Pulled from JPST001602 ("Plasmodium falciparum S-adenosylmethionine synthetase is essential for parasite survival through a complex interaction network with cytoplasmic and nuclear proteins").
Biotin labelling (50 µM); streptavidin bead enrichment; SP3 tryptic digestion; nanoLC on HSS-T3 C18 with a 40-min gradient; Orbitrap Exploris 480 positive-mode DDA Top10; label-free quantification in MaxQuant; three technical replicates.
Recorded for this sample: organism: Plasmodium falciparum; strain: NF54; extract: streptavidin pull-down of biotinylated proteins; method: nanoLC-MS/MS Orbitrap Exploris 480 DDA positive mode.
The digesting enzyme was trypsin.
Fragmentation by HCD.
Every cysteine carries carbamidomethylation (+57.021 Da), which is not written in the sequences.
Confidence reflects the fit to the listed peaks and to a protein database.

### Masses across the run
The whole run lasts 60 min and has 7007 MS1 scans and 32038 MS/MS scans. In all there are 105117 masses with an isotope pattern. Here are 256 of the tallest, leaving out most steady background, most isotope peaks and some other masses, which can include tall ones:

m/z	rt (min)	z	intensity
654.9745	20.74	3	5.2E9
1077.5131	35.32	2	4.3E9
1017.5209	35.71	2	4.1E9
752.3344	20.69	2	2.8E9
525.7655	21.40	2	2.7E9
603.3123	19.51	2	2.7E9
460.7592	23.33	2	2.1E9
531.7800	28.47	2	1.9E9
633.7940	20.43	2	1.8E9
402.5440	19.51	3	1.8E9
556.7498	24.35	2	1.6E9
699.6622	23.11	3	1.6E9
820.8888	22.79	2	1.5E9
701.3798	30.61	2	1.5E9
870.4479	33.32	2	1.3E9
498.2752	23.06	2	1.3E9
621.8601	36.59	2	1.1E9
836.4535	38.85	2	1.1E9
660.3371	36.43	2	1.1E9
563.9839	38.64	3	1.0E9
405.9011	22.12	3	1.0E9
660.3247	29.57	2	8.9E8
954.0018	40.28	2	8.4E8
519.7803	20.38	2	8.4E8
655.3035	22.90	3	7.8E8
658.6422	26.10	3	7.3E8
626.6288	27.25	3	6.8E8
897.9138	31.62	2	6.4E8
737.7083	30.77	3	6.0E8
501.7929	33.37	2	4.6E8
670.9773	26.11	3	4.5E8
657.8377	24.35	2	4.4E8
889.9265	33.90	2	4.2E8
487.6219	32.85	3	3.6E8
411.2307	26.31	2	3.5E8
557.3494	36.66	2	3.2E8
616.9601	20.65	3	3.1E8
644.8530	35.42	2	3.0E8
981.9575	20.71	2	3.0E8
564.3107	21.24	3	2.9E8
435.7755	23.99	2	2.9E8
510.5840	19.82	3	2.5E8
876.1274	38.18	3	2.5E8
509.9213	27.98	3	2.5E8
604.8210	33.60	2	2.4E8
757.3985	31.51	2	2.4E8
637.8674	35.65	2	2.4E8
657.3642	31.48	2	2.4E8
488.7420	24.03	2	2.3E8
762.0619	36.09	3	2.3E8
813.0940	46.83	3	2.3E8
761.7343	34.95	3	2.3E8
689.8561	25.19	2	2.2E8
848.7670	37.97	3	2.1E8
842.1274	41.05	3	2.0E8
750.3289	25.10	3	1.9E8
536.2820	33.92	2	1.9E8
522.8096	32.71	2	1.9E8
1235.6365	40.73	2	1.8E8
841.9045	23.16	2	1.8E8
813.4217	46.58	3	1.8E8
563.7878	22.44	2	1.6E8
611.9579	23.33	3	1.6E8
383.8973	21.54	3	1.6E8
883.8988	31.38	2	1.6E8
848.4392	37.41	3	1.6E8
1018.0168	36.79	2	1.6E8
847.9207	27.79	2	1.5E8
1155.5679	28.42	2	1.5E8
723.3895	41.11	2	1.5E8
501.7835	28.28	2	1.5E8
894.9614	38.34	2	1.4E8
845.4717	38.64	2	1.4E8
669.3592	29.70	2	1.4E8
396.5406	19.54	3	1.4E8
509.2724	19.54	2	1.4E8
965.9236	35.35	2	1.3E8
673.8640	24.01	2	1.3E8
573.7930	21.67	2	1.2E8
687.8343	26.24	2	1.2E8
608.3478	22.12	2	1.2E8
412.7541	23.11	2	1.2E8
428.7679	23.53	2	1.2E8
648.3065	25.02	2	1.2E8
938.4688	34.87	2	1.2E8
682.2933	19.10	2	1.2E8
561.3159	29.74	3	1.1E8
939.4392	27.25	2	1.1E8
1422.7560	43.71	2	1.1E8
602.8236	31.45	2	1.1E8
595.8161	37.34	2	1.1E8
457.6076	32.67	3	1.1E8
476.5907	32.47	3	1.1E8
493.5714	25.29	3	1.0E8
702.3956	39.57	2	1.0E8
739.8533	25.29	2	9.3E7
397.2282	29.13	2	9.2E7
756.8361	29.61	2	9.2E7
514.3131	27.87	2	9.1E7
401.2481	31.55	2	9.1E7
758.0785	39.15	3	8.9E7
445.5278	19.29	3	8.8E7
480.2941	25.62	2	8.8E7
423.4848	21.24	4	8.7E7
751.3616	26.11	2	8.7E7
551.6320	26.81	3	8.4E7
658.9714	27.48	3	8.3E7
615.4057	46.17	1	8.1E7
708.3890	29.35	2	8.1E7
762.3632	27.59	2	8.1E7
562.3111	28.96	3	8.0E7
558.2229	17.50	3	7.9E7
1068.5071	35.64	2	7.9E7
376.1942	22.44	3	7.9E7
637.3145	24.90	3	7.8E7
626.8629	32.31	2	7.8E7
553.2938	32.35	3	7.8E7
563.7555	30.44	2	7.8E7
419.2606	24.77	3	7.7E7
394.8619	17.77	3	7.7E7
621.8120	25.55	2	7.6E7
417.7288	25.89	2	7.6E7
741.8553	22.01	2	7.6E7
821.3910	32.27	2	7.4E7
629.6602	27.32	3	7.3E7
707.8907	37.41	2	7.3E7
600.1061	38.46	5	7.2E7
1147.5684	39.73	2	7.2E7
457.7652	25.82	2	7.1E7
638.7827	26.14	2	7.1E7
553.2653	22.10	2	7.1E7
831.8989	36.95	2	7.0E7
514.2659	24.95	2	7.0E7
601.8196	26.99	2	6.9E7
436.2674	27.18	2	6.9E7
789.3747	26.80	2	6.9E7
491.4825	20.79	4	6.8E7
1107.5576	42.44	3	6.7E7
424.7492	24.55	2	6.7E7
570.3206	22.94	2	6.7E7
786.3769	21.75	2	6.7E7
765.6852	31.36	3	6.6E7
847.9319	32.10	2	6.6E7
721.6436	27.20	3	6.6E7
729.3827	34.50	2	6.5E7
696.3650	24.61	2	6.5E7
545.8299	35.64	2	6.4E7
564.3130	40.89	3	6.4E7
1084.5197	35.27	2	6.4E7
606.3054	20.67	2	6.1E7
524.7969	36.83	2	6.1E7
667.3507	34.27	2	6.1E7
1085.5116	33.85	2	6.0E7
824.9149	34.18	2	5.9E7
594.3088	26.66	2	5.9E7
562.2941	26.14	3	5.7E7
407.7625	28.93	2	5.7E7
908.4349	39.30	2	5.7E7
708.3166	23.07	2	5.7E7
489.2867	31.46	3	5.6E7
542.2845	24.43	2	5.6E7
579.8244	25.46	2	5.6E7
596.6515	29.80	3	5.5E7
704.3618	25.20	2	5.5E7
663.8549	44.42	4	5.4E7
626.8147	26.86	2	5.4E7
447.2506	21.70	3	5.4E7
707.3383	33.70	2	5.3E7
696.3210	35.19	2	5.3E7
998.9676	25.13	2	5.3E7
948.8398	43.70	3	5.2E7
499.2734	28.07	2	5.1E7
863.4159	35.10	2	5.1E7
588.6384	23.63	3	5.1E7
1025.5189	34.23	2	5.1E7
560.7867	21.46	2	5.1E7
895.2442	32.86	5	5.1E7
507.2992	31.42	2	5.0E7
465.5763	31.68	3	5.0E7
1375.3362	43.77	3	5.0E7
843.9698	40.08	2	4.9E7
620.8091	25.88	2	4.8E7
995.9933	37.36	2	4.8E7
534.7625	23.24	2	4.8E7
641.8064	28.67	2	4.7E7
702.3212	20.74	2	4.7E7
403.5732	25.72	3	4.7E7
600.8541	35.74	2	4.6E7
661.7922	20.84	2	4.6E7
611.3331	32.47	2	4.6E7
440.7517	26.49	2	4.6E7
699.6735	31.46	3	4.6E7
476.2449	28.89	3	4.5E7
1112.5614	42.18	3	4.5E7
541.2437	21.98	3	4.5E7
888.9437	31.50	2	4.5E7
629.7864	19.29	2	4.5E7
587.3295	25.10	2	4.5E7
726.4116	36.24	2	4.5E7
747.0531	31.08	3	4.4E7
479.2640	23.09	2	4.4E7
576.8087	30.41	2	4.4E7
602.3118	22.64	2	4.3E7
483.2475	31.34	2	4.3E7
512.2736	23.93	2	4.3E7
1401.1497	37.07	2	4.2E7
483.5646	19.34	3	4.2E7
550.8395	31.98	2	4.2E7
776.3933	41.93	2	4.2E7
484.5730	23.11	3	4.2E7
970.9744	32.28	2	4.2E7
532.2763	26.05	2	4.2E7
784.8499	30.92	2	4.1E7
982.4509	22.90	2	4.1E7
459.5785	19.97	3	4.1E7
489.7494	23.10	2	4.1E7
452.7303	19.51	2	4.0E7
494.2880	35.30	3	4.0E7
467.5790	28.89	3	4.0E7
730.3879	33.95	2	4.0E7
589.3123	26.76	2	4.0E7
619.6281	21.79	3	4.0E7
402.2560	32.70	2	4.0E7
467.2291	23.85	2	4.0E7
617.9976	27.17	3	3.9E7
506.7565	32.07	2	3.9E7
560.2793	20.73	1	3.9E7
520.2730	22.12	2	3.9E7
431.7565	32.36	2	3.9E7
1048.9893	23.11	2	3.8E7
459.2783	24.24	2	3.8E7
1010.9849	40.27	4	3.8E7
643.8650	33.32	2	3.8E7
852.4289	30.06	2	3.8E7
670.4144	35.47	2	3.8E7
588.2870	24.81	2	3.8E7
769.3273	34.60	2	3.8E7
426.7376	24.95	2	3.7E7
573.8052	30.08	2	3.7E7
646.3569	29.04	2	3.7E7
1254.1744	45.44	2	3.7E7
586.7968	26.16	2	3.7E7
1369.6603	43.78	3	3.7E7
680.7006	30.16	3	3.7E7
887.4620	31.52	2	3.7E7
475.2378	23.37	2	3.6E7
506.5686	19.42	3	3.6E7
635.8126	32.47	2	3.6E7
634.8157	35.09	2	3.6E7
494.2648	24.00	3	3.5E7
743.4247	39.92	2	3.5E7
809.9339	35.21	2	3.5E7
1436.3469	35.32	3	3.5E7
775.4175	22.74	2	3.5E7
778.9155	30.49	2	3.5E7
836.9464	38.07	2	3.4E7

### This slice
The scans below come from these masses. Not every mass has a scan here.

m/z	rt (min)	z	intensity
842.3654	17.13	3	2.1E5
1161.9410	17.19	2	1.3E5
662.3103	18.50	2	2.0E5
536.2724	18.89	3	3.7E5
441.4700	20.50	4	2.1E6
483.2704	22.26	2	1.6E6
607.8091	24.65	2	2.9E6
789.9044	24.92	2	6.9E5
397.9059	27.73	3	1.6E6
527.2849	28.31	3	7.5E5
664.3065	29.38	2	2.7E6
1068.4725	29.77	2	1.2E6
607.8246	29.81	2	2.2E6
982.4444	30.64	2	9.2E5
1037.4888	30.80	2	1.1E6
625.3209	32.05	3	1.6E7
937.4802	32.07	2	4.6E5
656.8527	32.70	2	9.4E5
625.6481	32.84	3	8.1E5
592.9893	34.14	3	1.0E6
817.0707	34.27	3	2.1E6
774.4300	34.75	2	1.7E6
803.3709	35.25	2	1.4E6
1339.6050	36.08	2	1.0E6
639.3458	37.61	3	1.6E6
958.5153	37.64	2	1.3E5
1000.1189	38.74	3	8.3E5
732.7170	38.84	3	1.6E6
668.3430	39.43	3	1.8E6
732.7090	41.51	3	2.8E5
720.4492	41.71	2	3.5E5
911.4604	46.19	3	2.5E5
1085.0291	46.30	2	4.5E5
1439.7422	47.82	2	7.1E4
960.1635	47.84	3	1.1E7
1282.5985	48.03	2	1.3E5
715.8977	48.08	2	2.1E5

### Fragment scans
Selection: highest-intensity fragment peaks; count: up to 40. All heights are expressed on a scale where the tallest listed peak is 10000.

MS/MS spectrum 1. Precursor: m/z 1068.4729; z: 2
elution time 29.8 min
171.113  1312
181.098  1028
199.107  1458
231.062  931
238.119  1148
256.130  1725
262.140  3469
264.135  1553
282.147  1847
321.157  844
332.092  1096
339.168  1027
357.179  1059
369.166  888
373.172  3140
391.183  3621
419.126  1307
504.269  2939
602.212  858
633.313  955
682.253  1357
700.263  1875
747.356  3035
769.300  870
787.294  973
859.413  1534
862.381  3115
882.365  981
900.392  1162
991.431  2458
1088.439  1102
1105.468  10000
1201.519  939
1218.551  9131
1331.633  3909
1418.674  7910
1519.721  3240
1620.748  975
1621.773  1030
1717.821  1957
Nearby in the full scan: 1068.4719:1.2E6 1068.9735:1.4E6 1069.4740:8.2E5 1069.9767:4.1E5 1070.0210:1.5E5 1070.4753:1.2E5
First choice: DDMGPTTSLLNEDNEIEDK (prob. 99%)
Peak annotations: 171.113 -> int(PT-CO), 181.098 -> int(PT-H2O), 199.107 -> int(PT), 231.062 -> b2, 238.119 -> int(GPT-H2O), 256.130 -> int(GPT), 262.140 -> y2, 339.168 -> int(LNE-H2O), 357.179 -> int(LNE), 373.172 -> y3-H2O, 391.183 -> y3, 419.126 -> b4, 504.269 -> y4, 633.313 -> y5, 700.263 -> b7-H2O, 747.356 -> y6, 787.294 -> b8-H2O, 859.413 -> y15++, 862.381 -> y7, 991.431 -> y8, 1088.439 -> y9-NH3, 1105.468 -> y9, 1201.519 -> y10-NH3, 1218.551 -> y10, 1331.633 -> y11, 1418.674 -> y12, 1519.721 -> y13, 1717.821 -> y15

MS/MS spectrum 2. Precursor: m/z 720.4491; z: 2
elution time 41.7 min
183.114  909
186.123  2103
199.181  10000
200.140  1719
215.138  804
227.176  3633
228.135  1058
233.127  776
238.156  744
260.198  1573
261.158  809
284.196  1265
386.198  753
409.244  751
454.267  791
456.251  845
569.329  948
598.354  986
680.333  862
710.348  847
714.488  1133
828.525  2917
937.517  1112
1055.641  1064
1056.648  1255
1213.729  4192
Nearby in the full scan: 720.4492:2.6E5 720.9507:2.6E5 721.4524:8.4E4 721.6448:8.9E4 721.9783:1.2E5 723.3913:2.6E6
First choice: ILGTNINDLLLIK (prob. 99%)
Peak annotations: 199.181 -> a2, 200.140 -> int(NI-CO), 227.176 -> b2, 228.135 -> int(NI), 260.198 -> y2, 284.196 -> b3, 598.354 -> y11-H2O++, 714.488 -> y6, 828.525 -> y7, 937.517 -> b9-NH3, 1055.641 -> y9, 1056.648 -> y9 13C, 1213.729 -> y11

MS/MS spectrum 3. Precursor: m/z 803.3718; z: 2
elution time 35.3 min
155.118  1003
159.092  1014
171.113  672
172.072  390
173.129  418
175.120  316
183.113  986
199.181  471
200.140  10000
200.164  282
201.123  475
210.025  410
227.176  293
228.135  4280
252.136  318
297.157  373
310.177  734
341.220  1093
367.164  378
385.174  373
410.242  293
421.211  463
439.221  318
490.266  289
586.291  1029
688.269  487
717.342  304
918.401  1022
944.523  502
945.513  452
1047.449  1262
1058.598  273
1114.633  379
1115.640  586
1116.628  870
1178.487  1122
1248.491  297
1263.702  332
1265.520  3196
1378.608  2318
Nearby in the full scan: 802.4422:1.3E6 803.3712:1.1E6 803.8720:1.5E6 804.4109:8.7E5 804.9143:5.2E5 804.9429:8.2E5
First choice: NILSMENSMFEYK (prob. 99%)
Peak annotations: 173.129 -> int(LS-CO), 183.113 -> int(LS-H2O), 199.181 -> int(IL-CO), 200.140 -> a2, 201.123 -> int(LS), 227.176 -> int(IL), 228.135 -> b2, 310.177 -> y2, 341.220 -> b3, 410.242 -> b4-H2O, 421.211 -> y3-H2O, 439.221 -> y3, 586.291 -> y4, 918.401 -> y7, 1047.449 -> y8, 1178.487 -> y9, 1248.491 -> y10-NH3, 1265.520 -> y10, 1378.608 -> y11

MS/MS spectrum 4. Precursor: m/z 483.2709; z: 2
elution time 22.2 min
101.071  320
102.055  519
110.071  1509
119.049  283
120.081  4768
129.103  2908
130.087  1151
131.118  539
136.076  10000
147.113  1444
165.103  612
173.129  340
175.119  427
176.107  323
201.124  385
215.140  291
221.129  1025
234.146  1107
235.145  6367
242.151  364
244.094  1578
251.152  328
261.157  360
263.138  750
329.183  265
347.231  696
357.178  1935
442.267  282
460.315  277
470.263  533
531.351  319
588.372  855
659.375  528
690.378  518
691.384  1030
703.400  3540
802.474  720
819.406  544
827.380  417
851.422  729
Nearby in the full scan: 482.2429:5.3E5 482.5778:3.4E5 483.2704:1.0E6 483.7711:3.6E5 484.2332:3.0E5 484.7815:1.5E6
First choice: YVDGALISK (prob. 99%)
Peak annotations: 129.103 -> y1-H2O, 130.087 -> y1-NH3, 136.076 -> immonium Y, 147.113 -> y1, 173.129 -> int(IS-CO), 201.124 -> int(IS), 234.146 -> y2, 235.145 -> a2, 242.151 -> int(GAL), 244.094 -> int(DGA), 263.138 -> b2, 347.231 -> y3, 357.178 -> int(DGAL), 460.315 -> y4, 531.351 -> y5, 588.372 -> y6, 703.400 -> y7, 802.474 -> y8

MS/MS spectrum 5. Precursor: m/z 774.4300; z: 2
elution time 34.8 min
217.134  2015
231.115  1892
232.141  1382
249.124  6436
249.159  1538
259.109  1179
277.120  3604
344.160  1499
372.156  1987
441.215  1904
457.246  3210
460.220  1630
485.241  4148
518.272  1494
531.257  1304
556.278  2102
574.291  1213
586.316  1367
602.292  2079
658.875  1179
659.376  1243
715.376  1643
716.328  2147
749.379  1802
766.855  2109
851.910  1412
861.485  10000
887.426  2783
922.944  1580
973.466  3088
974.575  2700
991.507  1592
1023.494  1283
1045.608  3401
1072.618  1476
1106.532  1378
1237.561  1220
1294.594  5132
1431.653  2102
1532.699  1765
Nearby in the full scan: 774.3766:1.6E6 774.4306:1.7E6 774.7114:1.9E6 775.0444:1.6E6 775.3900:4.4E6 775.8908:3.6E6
First choice: EPYLALPAYQAAIK (prob. 60%)
Peak annotations: 372.156 -> b3-H2O, 460.220 -> int(PAYQ), 485.241 -> b4-H2O, 531.257 -> int(PAYQA), 556.278 -> b5-H2O, 574.291 -> b5, 602.292 -> int(PAYQAA), 861.485 -> y8, 974.575 -> y9, 1045.608 -> y10

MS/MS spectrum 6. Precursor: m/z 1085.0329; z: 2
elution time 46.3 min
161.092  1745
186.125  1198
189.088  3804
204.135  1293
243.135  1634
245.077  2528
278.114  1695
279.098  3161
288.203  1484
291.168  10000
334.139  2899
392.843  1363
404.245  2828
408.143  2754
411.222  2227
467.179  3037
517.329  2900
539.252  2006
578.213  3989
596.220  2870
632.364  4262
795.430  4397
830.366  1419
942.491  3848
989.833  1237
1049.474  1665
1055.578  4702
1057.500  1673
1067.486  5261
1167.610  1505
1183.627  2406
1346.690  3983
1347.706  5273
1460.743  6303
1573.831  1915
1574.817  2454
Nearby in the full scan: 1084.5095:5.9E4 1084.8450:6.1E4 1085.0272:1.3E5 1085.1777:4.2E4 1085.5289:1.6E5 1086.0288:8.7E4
First choice: STYDEINYQLFYDLISGK (prob. 90%)
Peak annotations: 161.092 -> a2, 186.125 -> y2-H2O, 189.088 -> b2, 204.135 -> y2, 243.135 -> int(EI), 245.077 -> int(DE), 278.114 -> int(NY), 279.098 -> int(YD), 291.168 -> y3, 334.139 -> b3-H2O, 404.245 -> y4, 408.143 -> int(YDE), 467.179 -> b4, 517.329 -> y5, 539.252 -> int(LFYD), 578.213 -> b5-H2O, 596.220 -> b5, 632.364 -> y6, 795.430 -> y7, 942.491 -> y8, 1055.578 -> y9, 1183.627 -> y10, 1346.690 -> y11, 1460.743 -> y12, 1573.831 -> y13

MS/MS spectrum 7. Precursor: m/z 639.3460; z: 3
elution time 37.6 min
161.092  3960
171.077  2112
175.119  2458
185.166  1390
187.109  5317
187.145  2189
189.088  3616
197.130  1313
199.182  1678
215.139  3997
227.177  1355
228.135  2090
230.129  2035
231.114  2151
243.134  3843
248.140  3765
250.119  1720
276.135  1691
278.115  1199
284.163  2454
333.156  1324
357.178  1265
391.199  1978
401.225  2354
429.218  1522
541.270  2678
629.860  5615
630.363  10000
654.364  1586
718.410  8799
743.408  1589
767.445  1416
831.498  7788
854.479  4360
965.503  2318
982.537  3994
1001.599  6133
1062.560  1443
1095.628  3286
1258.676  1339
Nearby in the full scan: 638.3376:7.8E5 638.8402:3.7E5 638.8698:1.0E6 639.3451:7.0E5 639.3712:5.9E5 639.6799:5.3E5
First choice: STLEINYLQSLLHEQK (prob. 99%)
Peak annotations: 161.092 -> a2, 171.077 -> b2-H2O, 189.088 -> b2, 284.163 -> b3-H2O, 357.178 -> int(EIN), 391.199 -> int(INY), 541.270 -> y4, 654.364 -> y5, 743.408 -> y12++, 767.445 -> y6, 854.479 -> y7, 965.503 -> y8-NH3, 982.537 -> y8, 1062.560 -> b9, 1095.628 -> y9, 1258.676 -> y10

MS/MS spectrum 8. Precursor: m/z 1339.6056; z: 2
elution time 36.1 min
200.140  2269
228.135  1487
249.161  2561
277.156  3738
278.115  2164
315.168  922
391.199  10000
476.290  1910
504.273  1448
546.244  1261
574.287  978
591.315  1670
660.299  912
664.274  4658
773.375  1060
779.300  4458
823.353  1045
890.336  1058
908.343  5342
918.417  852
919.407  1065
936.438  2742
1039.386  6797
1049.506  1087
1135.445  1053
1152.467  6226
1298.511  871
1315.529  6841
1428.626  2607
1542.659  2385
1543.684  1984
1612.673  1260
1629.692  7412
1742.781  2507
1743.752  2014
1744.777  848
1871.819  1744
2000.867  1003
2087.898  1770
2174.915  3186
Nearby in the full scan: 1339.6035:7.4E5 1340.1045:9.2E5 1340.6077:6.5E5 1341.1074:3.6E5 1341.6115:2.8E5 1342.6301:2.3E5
First choice: LYNISSEEISNLYLMEDCNNEK (prob. 99%)
Peak annotations: 200.140 -> int(NI-CO), 228.135 -> int(NI), 249.161 -> a2, 277.156 -> b2, 278.115 -> int(YN), 315.168 -> int(NIS), 391.199 -> b3, 574.287 -> b5-NH3, 591.315 -> b5, 664.274 -> y5, 779.300 -> y6, 890.336 -> y7-H2O, 908.343 -> y7, 918.417 -> b8-H2O, 919.407 -> b8-NH3, 936.438 -> b8, 1039.386 -> y8, 1049.506 -> b9, 1135.445 -> y9-NH3, 1152.467 -> y9, 1298.511 -> y10-NH3, 1315.529 -> y10, 1428.626 -> y11, 1542.659 -> y12, 1612.673 -> y13-NH3, 1629.692 -> y13, 1742.781 -> y14, 1871.819 -> y15, 2000.867 -> y16, 2087.898 -> y17, 2174.915 -> y18

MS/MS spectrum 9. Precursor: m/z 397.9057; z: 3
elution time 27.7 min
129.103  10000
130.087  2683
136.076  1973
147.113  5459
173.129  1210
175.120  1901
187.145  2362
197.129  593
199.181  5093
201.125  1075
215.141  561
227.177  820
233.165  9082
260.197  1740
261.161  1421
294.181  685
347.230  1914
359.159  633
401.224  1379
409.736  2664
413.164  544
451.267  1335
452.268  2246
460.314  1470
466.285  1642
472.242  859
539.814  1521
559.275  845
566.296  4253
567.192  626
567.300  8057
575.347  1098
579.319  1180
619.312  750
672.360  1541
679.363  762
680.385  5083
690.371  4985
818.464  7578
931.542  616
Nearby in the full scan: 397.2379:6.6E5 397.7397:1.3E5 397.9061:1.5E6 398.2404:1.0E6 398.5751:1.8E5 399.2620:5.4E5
First choice: IFIKDDISIK (prob. 99%)
Peak annotations: 129.103 -> y1-H2O, 130.087 -> y1-NH3, 147.113 -> y1, 173.129 -> int(IS-CO), 201.125 -> int(IS), 233.165 -> a2, 260.197 -> y2, 261.161 -> b2, 347.230 -> y3, 359.159 -> int(KDD), 401.224 -> y7-NH3++, 409.736 -> y7++, 460.314 -> y4, 466.285 -> y8++, 472.242 -> int(IKDD), 539.814 -> y9++, 575.347 -> y5, 672.360 -> y6-H2O, 690.371 -> y6, 818.464 -> y7, 931.542 -> y8

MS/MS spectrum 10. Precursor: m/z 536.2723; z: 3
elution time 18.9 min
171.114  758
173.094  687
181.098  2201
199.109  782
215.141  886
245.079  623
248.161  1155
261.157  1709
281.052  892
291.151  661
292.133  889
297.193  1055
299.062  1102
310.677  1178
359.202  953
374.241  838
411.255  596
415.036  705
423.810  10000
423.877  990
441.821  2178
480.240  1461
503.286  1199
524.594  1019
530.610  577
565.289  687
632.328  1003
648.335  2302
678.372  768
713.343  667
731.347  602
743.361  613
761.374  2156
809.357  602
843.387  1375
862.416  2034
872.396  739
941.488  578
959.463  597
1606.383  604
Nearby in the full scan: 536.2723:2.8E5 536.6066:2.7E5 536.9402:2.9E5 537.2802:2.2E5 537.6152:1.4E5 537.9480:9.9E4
First choice: KKEDFPTEEELNK (prob. 99%)
Peak annotations: 261.157 -> y2, 374.241 -> y3, 480.240 -> y8++, 503.286 -> y4, 632.328 -> y5, 648.335 -> b5, 731.347 -> y12-NH3++, 743.361 -> y6-H2O, 761.374 -> y6, 862.416 -> y7, 959.463 -> y8

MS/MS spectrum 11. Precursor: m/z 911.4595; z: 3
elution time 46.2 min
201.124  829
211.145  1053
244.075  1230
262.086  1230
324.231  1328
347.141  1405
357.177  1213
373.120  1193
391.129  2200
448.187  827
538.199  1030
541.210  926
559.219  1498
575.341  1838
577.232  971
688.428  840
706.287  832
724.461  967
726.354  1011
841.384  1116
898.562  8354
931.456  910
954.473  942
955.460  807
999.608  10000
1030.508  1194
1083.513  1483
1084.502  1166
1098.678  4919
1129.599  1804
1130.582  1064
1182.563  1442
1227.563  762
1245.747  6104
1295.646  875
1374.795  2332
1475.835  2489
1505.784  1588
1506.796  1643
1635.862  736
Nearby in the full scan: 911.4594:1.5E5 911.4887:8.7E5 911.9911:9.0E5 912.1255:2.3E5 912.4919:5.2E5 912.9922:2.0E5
First choice: S(ph)KGEELFTGVVPILVELDGDVNGHK (prob. 85%)
Peak annotations: 324.231 -> int(PIL), 706.287 -> b6-H2O, 726.354 -> y7, 841.384 -> y8, 931.456 -> b9-H3PO4, 954.473 -> y9, 1030.508 -> b10-H3PO4, 1083.513 -> y10, 1129.599 -> b11-H3PO4, 1130.582 -> b21-H2O++, 1182.563 -> y11, 1227.563 -> b11, 1295.646 -> y12, 1505.784 -> y14, 1506.796 -> y14 13C

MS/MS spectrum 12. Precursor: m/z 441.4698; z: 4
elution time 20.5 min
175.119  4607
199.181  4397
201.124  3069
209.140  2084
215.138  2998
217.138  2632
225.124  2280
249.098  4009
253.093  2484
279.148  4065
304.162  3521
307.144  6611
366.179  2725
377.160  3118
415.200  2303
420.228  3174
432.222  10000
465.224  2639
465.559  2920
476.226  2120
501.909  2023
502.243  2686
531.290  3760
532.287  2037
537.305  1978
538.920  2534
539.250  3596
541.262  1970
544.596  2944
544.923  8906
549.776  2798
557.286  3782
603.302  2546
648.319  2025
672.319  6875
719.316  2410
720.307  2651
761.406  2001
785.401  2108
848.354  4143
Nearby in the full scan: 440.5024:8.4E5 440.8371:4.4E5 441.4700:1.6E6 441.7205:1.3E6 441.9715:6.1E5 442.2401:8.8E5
First choice: LQQHVENELDHICK (prob. 90%)
Peak annotations: 225.124 -> b2-NH3, 279.148 -> y4++, 307.144 -> y2, 366.179 -> int(HVE), 420.228 -> y3, 465.224 -> y11+++, 465.559 -> y11+++ 13C, 557.286 -> y4, 672.319 -> y5, 785.401 -> y6

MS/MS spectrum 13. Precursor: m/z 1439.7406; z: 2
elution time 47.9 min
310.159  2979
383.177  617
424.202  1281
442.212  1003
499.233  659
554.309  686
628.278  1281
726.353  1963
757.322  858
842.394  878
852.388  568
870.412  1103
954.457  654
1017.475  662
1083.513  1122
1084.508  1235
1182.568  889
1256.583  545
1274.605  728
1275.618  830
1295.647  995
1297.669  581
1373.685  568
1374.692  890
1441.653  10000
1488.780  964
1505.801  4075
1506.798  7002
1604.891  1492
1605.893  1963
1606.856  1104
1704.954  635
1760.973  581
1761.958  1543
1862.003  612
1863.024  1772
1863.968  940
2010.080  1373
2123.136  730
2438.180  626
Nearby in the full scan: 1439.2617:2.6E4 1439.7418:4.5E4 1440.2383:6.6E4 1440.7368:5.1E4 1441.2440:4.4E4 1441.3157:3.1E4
Compared with scan 11, the neutral mass is about 146.11 Da heavier. The peaks in common include scan 11's y7, y9, y10, y11, y12 and y14. Shifted by that mass: scan 11's b11 to 1373.685.
First choice: SK(bio)GEELFTGVVPILVELDGDVNGHK (prob. 90%)
Peak annotations: 424.202 -> b2-H2O, 442.212 -> b2, 499.233 -> b3, 554.309 -> y5, 628.278 -> b4, 726.353 -> y7, 757.322 -> b5, 852.388 -> b6-H2O, 870.412 -> b6, 954.457 -> y9, 1017.475 -> b7, 1083.513 -> y10, 1084.508 -> y10 13C, 1182.568 -> y11, 1256.583 -> b10-H2O, 1274.605 -> b10, 1275.618 -> b10 13C, 1295.647 -> y12, 1373.685 -> b11, 1374.692 -> b11 13C, 1488.780 -> y14-NH3, 1505.801 -> y14, 1506.798 -> y14 13C, 1604.891 -> y15, 1605.893 -> y15 13C, 1760.973 -> y17, 1862.003 -> y18

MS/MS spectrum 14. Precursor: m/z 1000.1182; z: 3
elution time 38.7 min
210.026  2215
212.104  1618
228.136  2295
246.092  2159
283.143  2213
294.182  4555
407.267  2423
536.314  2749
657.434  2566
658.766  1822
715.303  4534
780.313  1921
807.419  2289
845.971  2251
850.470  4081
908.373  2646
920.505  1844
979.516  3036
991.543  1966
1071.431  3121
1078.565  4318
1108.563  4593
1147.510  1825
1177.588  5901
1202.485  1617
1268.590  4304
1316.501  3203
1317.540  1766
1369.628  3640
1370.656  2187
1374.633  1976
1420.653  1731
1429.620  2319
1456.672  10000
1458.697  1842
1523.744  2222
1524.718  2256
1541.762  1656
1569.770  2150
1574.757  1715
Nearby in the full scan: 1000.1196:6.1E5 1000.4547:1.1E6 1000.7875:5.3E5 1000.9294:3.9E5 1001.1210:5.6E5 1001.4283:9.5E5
First choice: EDDKYEQYMNLLSTCEESNIEIFK (prob. 99%)
Peak annotations: 228.136 -> int(NL), 246.092 -> int(MN), 294.182 -> y2, 407.267 -> y3, 536.314 -> y4, 658.766 -> b10++, 715.303 -> b11++, 780.313 -> b6, 850.470 -> y7, 908.373 -> b7, 979.516 -> y8, 1071.431 -> b8, 1108.563 -> y9, 1202.485 -> b9, 1268.590 -> y10, 1316.501 -> b10, 1369.628 -> y11, 1429.620 -> b11, 1456.672 -> y12, 1569.770 -> y13
Apparently also in the isolation window: VADALTNAVAHVDDMPNALSALSDLHAHK, 3+, precursor 999.50. Ions: 807.419 -> y7, 920.505 -> y8, 991.543 -> y9, 1078.565 -> y10

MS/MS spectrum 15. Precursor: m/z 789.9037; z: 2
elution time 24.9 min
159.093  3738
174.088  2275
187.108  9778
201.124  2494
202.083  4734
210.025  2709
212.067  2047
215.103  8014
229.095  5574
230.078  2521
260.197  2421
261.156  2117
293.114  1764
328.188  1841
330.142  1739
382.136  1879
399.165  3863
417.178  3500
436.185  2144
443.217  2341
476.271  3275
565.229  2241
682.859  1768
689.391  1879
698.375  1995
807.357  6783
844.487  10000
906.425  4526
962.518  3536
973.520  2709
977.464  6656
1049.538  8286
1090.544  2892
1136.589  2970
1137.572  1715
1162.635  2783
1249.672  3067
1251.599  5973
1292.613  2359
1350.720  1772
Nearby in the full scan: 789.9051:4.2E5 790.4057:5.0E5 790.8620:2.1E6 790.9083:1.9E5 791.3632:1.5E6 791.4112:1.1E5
First choice: NNTSISSSVNVTLDK (prob. 99%)
Peak annotations: 212.067 -> b2-NH3, 229.095 -> b2, 330.142 -> b3, 399.165 -> b4-H2O, 417.178 -> b4, 476.271 -> y4, 689.391 -> y6, 962.518 -> y9, 1049.538 -> y10, 1162.635 -> y11, 1249.672 -> y12, 1350.720 -> y13
Apparently also in the isolation window: NSSSDIAVLEECEK, 2+, precursor 790.86. Ions: 202.083 -> b2, 436.185 -> y3, 565.229 -> y4, 807.357 -> y6, 906.425 -> y7, 977.464 -> y8, 1090.544 -> y9, 1292.613 -> y11

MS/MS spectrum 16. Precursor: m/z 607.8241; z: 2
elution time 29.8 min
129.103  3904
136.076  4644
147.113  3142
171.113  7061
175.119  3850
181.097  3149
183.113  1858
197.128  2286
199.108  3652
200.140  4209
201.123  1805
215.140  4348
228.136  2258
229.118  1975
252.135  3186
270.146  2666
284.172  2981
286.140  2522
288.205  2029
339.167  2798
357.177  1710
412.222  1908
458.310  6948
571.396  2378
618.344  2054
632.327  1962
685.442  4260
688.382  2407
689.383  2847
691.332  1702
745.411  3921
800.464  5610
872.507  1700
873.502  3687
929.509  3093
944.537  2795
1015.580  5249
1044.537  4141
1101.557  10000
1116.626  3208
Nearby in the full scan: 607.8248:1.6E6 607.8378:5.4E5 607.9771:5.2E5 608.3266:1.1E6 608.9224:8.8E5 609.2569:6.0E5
First choice: LGDEDNLGLLR (prob. 99%)
Peak annotations: 171.113 -> b2, 175.119 -> y1, 286.140 -> b3, 288.205 -> y2, 458.310 -> y4, 571.396 -> y5, 685.442 -> y6, 800.464 -> y7, 929.509 -> y8, 1044.537 -> y9, 1101.557 -> y10

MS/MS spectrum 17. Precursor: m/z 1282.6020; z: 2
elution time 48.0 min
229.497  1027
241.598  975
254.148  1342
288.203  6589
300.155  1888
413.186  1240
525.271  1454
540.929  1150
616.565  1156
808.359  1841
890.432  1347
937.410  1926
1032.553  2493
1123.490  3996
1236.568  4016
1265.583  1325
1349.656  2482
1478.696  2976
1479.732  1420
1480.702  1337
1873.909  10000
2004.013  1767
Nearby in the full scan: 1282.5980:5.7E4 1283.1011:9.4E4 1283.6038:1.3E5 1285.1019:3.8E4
First choice: EGIMMEPNALELLWESTCGDIR (prob. 90%)
Peak annotations: 288.203 -> y2, 300.155 -> b3, 413.186 -> b4-H2O, 808.359 -> y7, 937.410 -> y8, 1123.490 -> y9, 1236.568 -> y10, 1349.656 -> y11, 1478.696 -> y12, 1873.909 -> y16

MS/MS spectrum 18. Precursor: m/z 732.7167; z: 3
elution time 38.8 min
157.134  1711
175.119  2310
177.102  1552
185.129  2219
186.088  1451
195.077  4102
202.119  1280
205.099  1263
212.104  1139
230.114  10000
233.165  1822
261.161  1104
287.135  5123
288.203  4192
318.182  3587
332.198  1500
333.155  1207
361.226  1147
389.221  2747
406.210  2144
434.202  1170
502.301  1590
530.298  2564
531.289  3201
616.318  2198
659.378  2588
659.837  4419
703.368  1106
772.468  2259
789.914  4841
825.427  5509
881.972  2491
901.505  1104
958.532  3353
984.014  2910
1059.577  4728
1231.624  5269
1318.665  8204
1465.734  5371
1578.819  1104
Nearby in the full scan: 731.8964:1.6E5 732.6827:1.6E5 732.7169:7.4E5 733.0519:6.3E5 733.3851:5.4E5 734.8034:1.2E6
First choice: TQGFLALFSGDTGEIKNEIR (prob. 99%)
Peak annotations: 157.134 -> int(LA-CO), 175.119 -> y1, 177.102 -> int(GF-CO), 185.129 -> int(LA), 186.088 -> int(QG), 202.119 -> a2, 205.099 -> int(GF), 212.104 -> b2-H2O, 230.114 -> b2, 233.165 -> int(FL-CO), 261.161 -> int(FL), 287.135 -> b3, 288.203 -> y2, 318.182 -> int(GFL), 332.198 -> int(FLA), 333.155 -> int(QGF), 389.221 -> int(GFLA), 406.210 -> a4, 434.202 -> b4, 530.298 -> y9++, 531.289 -> y4, 616.318 -> y11++, 659.378 -> y5, 659.837 -> y12++, 772.468 -> y6, 789.914 -> y14++, 825.427 -> y15++, 881.972 -> y16++, 901.505 -> y7, 958.532 -> y8, 984.014 -> y18++, 1059.577 -> y9, 1231.624 -> y11, 1318.665 -> y12, 1465.734 -> y13, 1578.819 -> y14

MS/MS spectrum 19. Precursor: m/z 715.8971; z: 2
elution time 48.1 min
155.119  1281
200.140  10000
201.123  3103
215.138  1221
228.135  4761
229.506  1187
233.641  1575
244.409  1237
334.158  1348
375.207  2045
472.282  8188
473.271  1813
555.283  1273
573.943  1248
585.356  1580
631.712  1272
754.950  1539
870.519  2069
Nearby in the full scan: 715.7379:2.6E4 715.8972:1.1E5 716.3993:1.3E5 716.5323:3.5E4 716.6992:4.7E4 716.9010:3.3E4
First choice: NIFWWVLPLDK (prob. 99%)
Peak annotations: 200.140 -> a2, 228.135 -> b2, 334.158 -> int(FW), 375.207 -> b3, 472.282 -> y4, 870.519 -> y7

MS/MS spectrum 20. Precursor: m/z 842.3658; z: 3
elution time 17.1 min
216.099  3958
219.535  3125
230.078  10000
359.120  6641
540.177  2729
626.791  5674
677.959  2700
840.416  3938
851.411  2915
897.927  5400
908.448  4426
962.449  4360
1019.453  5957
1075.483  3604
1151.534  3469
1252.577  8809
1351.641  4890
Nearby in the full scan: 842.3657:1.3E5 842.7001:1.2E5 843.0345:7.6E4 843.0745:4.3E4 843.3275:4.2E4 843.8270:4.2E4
First choice: NDEENEDSQLVTNEGSDKDASTK (prob. 99%)
Peak annotations: 216.099 -> int(SQ), 230.078 -> b2, 359.120 -> b3, 626.791 -> y12++, 840.416 -> y16++, 851.411 -> y8, 897.927 -> y17++, 908.448 -> y9, 962.449 -> y18++, 1019.453 -> y19++, 1075.483 -> y20-NH3++, 1151.534 -> y11, 1252.577 -> y12, 1351.641 -> y13

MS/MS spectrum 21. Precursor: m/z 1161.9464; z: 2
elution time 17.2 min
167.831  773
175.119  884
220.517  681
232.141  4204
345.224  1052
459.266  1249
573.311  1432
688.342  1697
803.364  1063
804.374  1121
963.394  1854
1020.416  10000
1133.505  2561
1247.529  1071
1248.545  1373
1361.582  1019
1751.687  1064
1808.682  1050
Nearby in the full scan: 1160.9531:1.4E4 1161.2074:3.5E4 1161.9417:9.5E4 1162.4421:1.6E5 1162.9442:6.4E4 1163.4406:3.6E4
First choice: GDNNNGCDDNNIGCDDNNIGR (prob. 99%)
Peak annotations: 175.119 -> y1, 232.141 -> y2, 345.224 -> y3, 459.266 -> y4, 573.311 -> y5, 688.342 -> y6, 803.364 -> y7, 963.394 -> y8, 1020.416 -> y9, 1133.505 -> y10, 1247.529 -> y11, 1361.582 -> y12, 1751.687 -> y15, 1808.682 -> y16

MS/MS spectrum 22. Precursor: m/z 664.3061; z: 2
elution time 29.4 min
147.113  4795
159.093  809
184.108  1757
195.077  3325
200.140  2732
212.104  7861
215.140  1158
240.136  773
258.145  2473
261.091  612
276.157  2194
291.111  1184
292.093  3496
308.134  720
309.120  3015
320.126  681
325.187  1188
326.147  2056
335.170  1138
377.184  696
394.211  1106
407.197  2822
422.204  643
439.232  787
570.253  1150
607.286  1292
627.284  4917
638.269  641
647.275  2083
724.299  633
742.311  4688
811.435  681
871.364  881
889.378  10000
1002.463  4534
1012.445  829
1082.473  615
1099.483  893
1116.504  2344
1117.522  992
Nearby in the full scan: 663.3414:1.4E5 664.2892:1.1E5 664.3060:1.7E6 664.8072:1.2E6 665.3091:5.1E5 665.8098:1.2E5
First choice: NPNIFDGYMEK (prob. 99%)
Peak annotations: 147.113 -> y1, 184.108 -> a2, 195.077 -> b2-NH3, 212.104 -> b2, 258.145 -> y2-H2O, 261.091 -> int(ME), 276.157 -> y2, 308.134 -> b3-H2O, 309.120 -> b3-NH3, 320.126 -> int(FDG), 325.187 -> int(PNI), 326.147 -> b3, 407.197 -> y3, 422.204 -> b4-NH3, 439.232 -> b4, 607.286 -> y10++, 627.284 -> y5, 724.299 -> y6-H2O, 742.311 -> y6, 871.364 -> y7-H2O, 889.378 -> y7, 1002.463 -> y8, 1099.483 -> y9-NH3, 1116.504 -> y9

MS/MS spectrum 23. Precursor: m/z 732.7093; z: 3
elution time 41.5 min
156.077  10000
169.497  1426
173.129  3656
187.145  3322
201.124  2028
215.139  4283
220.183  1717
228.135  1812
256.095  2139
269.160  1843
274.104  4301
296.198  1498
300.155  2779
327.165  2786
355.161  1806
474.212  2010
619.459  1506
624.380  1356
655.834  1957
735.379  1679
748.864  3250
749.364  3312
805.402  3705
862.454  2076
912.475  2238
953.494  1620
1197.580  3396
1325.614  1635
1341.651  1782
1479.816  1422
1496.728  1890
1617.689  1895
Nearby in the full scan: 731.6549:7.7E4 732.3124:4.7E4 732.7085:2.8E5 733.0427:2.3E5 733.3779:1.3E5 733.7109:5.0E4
First choice: GDTVTLIGEIDEDVDKNILH (prob. 99%)
Peak annotations: 156.077 -> y1, 173.129 -> int(TV-CO), 187.145 -> int(TL-CO), 201.124 -> int(TV), 215.139 -> int(TL), 228.135 -> int(NI), 256.095 -> b3-H2O, 269.160 -> y2, 274.104 -> b3, 300.155 -> int(IGE), 355.161 -> b4-H2O, 474.212 -> b5, 624.380 -> y5, 655.834 -> y11++, 748.864 -> y13++, 749.364 -> y13++ 13C, 805.402 -> y14++, 912.475 -> y16++, 953.494 -> y8, 1197.580 -> y10, 1496.728 -> y13

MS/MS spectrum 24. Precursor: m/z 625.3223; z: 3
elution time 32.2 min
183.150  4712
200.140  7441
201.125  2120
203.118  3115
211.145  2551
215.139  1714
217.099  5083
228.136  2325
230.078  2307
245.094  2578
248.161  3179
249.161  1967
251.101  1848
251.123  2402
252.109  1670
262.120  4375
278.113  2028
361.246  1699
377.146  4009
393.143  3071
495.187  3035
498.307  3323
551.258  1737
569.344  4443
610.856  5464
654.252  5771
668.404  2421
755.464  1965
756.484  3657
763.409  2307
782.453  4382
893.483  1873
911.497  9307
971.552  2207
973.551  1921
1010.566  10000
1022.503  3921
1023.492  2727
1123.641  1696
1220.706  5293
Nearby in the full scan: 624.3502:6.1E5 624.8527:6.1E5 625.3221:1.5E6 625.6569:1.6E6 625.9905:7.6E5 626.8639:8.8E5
First choice: FNDYNPLVENVAHITK (prob. 99%)
Peak annotations: 183.150 -> int(PL-CO), 211.145 -> int(PL), 215.139 -> int(IT), 230.078 -> int(ND), 245.094 -> b2-NH3, 248.161 -> y2, 262.120 -> b2, 278.113 -> int(YN), 361.246 -> y3, 377.146 -> b3, 393.143 -> int(NDY), 498.307 -> y4, 569.344 -> y5, 610.856 -> y11++, 654.252 -> b5, 668.404 -> y6, 782.453 -> y7, 893.483 -> y8-H2O, 911.497 -> y8, 1010.566 -> y9, 1123.641 -> y10, 1220.706 -> y11

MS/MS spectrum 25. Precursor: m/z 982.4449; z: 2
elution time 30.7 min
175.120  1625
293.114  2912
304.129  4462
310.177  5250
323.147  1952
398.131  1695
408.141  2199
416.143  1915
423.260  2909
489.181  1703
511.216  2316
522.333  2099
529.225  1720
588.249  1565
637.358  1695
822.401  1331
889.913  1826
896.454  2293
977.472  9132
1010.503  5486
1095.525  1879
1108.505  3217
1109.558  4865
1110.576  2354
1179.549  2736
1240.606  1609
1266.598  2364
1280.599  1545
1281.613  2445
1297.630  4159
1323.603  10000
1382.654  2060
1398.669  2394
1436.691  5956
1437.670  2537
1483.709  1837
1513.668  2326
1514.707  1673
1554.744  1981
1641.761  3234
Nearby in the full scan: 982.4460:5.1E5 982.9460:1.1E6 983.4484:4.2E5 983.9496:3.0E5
First choice: GTYEDTGMVNCVDVIYK (prob. 99%)
Peak annotations: 304.129 -> b3-H2O, 310.177 -> y2, 408.141 -> int(YED), 423.260 -> y3, 522.333 -> y4, 637.358 -> y5, 896.454 -> y7, 1010.503 -> y8, 1109.558 -> y9, 1240.606 -> y10, 1280.599 -> y11-NH3, 1297.630 -> y11, 1398.669 -> y12

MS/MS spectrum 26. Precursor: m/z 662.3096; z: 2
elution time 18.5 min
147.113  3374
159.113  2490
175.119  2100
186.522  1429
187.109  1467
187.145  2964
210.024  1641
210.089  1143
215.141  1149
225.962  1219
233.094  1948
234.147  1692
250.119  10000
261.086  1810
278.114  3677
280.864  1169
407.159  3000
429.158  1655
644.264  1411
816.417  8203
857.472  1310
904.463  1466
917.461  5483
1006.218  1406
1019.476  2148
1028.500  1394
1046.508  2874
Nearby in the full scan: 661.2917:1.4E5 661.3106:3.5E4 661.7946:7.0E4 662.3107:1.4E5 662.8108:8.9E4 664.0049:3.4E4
First choice: NYETPSDEIQK (prob. 85%)
Peak annotations: 147.113 -> y1, 250.119 -> a2, 261.086 -> b2-NH3, 278.114 -> b2, 407.159 -> b3, 816.417 -> y7, 917.461 -> y8, 1028.500 -> y9-H2O, 1046.508 -> y9

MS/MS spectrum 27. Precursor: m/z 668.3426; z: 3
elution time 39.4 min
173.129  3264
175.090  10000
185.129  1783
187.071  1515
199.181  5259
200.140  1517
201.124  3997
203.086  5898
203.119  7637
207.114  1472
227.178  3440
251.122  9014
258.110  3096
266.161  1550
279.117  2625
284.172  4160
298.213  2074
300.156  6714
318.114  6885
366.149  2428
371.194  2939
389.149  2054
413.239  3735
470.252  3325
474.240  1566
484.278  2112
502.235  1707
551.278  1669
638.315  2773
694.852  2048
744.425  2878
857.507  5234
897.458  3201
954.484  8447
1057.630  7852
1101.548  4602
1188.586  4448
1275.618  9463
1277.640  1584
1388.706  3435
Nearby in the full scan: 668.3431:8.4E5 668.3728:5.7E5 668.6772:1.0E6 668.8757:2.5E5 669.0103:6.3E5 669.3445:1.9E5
First choice: MADALLLSSFGGEQLWHK (prob. 99%)
Peak annotations: 173.129 -> int(LS-CO), 175.090 -> a2, 185.129 -> int(AL), 187.071 -> int(AD), 199.181 -> int(LL-CO), 201.124 -> int(LS), 203.086 -> b2, 227.178 -> int(LL), 258.110 -> int(EQ), 266.161 -> y2-H2O, 284.172 -> y2, 298.213 -> int(ALL), 300.156 -> int(DAL), 318.114 -> b3, 371.194 -> int(EQL), 389.149 -> b4, 413.239 -> int(DALL), 470.252 -> y3, 474.240 -> a5, 502.235 -> b5, 551.278 -> y9++, 638.315 -> y11++, 694.852 -> y12++, 897.458 -> y7, 954.484 -> y8, 1101.548 -> y9, 1188.586 -> y10, 1275.618 -> y11, 1388.706 -> y12
Apparently also in the isolation window: FMSILNLQLEK, 2+, precursor 668.37. Ions: 279.117 -> b2, 366.149 -> b3, 744.425 -> y6, 857.507 -> y7, 1057.630 -> y9

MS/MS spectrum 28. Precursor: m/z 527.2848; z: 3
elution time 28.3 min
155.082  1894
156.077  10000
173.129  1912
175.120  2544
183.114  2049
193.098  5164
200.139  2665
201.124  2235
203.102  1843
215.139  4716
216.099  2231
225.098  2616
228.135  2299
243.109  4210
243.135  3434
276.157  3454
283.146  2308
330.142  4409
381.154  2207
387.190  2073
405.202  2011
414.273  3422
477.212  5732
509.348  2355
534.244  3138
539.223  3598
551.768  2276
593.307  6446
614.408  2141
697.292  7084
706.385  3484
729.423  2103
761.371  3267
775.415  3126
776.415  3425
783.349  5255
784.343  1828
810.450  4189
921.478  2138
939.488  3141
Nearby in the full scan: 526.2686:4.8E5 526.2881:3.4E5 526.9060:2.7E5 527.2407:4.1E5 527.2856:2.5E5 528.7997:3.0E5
First choice: INEHVLLNLEEEK (prob. 99%)
Peak annotations: 200.139 -> a2, 203.102 -> y3++, 228.135 -> b2, 276.157 -> y2, 381.154 -> int(NEH), 387.190 -> y3-H2O, 405.202 -> y3, 477.212 -> b4-NH3, 534.244 -> y4, 593.307 -> b5, 706.385 -> b6, 761.371 -> y6

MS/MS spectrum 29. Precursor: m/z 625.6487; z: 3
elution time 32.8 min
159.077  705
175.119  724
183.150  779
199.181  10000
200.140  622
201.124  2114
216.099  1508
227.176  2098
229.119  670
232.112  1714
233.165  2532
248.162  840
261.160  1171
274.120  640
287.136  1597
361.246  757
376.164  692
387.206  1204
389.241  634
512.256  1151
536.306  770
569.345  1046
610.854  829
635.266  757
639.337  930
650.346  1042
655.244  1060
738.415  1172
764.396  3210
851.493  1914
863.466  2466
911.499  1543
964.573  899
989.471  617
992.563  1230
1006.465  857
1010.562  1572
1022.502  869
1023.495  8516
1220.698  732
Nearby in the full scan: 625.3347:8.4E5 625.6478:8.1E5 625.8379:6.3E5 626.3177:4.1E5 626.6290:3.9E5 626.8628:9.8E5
Relative to scan 24, this peptide measures about 0.98 Da heavier. The peaks in common include scan 24's y2, y3, y5, y8, y9, y11 and y11++. Moved by the same mass: that scan's b5 to 655.244.
First choice: FN(deam)DYNPLVENVAHITK (prob. 50%); else FNDYN(deam)PLVENVAHITK (prob. 30%)
Peak annotations (best match): 248.162 -> y2, 361.246 -> y3, 569.345 -> y5, 610.854 -> y11++, 655.244 -> b5, 911.499 -> y8, 992.563 -> y9-H2O, 1010.562 -> y9, 1220.698 -> y11

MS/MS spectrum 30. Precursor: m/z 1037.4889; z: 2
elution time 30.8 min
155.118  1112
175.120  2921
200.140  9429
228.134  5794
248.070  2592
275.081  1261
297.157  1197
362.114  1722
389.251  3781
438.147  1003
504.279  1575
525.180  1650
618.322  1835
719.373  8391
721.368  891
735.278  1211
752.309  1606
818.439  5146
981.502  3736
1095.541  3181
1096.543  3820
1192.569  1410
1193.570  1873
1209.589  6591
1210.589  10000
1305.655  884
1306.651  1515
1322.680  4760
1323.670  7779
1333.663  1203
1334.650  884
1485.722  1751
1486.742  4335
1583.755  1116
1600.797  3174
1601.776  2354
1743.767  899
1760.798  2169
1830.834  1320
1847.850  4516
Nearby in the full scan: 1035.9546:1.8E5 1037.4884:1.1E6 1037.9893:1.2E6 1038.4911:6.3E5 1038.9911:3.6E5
First choice: NISCNYLNNYVTNDTLR (prob. 99%)
Peak annotations: 175.120 -> y1, 200.140 -> a2, 228.134 -> b2, 248.070 -> int(SC), 275.081 -> int(CN), 297.157 -> b3-H2O, 362.114 -> int(SCN), 389.251 -> y3, 438.147 -> int(CNY), 504.279 -> y4, 525.180 -> int(SCNY), 618.322 -> y5, 719.373 -> y6, 735.278 -> b6-NH3, 752.309 -> b6, 818.439 -> y7, 981.502 -> y8, 1095.541 -> y9, 1096.543 -> y9 13C, 1192.569 -> y10-NH3, 1193.570 -> y10-NH3 13C, 1209.589 -> y10, 1305.655 -> y11-NH3, 1322.680 -> y11, 1485.722 -> y12

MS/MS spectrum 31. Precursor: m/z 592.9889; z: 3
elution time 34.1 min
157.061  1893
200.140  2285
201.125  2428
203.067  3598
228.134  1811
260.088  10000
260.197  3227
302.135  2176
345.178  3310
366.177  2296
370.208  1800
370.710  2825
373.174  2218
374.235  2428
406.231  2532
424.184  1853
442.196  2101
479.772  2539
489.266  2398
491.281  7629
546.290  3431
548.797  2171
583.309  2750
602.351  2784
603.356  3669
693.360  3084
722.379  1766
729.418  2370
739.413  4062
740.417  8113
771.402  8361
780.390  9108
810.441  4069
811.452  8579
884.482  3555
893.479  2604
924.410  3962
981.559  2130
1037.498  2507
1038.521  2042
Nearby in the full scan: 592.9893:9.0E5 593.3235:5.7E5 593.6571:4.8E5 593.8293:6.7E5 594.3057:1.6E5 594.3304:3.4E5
First choice: KNNISVDIISFGNIDK (prob. 90%)
Peak annotations: 302.135 -> int(SVD), 489.266 -> y4, 546.290 -> y5, 693.360 -> y6, 771.402 -> b7, 780.390 -> y7, 884.482 -> b8, 893.479 -> y8

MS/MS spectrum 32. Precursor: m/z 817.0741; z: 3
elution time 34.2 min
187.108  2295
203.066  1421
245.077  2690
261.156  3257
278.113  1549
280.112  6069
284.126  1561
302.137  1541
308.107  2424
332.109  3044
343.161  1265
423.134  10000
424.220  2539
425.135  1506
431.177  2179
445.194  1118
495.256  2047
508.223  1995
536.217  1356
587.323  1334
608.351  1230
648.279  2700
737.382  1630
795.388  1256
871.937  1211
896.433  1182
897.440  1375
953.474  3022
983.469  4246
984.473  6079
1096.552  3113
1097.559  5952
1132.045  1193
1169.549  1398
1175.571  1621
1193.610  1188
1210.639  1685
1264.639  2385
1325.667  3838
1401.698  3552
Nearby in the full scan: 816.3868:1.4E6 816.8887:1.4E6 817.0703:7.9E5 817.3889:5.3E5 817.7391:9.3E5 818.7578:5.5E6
First choice: VSDEIYNNIHAEDVIELAYNK (prob. 99%)
Peak annotations: 187.108 -> b2, 261.156 -> y2, 284.126 -> b3-H2O, 302.137 -> b3, 332.109 -> int(SDE), 424.220 -> y3, 431.177 -> b4, 445.194 -> int(SDEI), 495.256 -> y4, 608.351 -> y5, 737.382 -> y6, 871.937 -> y15++, 953.474 -> y16++, 1132.045 -> y19++, 1175.571 -> y20++, 1193.610 -> y10, 1264.639 -> y11, 1401.698 -> y12
Apparently also in the isolation window: CFDILSTENEYIK, 2+, precursor 816.39. Ions: 308.107 -> b2, 423.134 -> b3, 536.217 -> b4, 795.388 -> y6, 896.433 -> y7, 983.469 -> y8, 1096.552 -> y9

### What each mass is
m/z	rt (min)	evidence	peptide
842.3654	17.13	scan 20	NDEENEDSQLVTNEGSDKDASTK
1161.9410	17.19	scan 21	GDNNNGCDDNNIGCDDNNIGR
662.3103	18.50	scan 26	NYETPSDEIQK
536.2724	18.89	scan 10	KKEDFPTEEELNK
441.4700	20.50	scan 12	LQQHVENELDHICK
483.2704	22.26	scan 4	YVDGALISK
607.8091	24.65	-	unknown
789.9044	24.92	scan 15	NNTSISSSVNVTLDK
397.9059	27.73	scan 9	IFIKDDISIK
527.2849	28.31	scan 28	INEHVLLNLEEEK
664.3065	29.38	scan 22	NPNIFDGYMEK
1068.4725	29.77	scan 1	DDMGPTTSLLNEDNEIEDK
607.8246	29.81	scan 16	LGDEDNLGLLR
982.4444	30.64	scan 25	GTYEDTGMVNCVDVIYK
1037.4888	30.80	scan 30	NISCNYLNNYVTNDTLR
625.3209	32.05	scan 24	FNDYNPLVENVAHITK
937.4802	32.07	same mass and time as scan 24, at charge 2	FNDYNPLVENVAHITK
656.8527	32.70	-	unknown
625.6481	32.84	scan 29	FN(deam)DYNPLVENVAHITK (site uncertain)
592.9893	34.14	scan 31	KNNISVDIISFGNIDK
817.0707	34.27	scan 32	VSDEIYNNIHAEDVIELAYNK
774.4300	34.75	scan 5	EPYLALPAYQAAIK (uncertain)
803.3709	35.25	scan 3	NILSMENSMFEYK
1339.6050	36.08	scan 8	LYNISSEEISNLYLMEDCNNEK
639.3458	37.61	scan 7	STLEINYLQSLLHEQK
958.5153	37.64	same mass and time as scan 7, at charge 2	STLEINYLQSLLHEQK
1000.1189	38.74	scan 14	EDDKYEQYMNLLSTCEESNIEIFK
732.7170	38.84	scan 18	TQGFLALFSGDTGEIKNEIR
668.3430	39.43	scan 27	MADALLLSSFGGEQLWHK
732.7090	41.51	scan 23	GDTVTLIGEIDEDVDKNILH
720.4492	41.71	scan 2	ILGTNINDLLLIK
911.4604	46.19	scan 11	S(ph)KGEELFTGVVPILVELDGDVNGHK
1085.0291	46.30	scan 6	STYDEINYQLFYDLISGK
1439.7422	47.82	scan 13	SK(bio)GEELFTGVVPILVELDGDVNGHK
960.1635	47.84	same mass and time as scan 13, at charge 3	SK(bio)GEELFTGVVPILVELDGDVNGHK
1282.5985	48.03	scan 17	EGIMMEPNALELLWESTCGDIR
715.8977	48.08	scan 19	NIFWWVLPLDK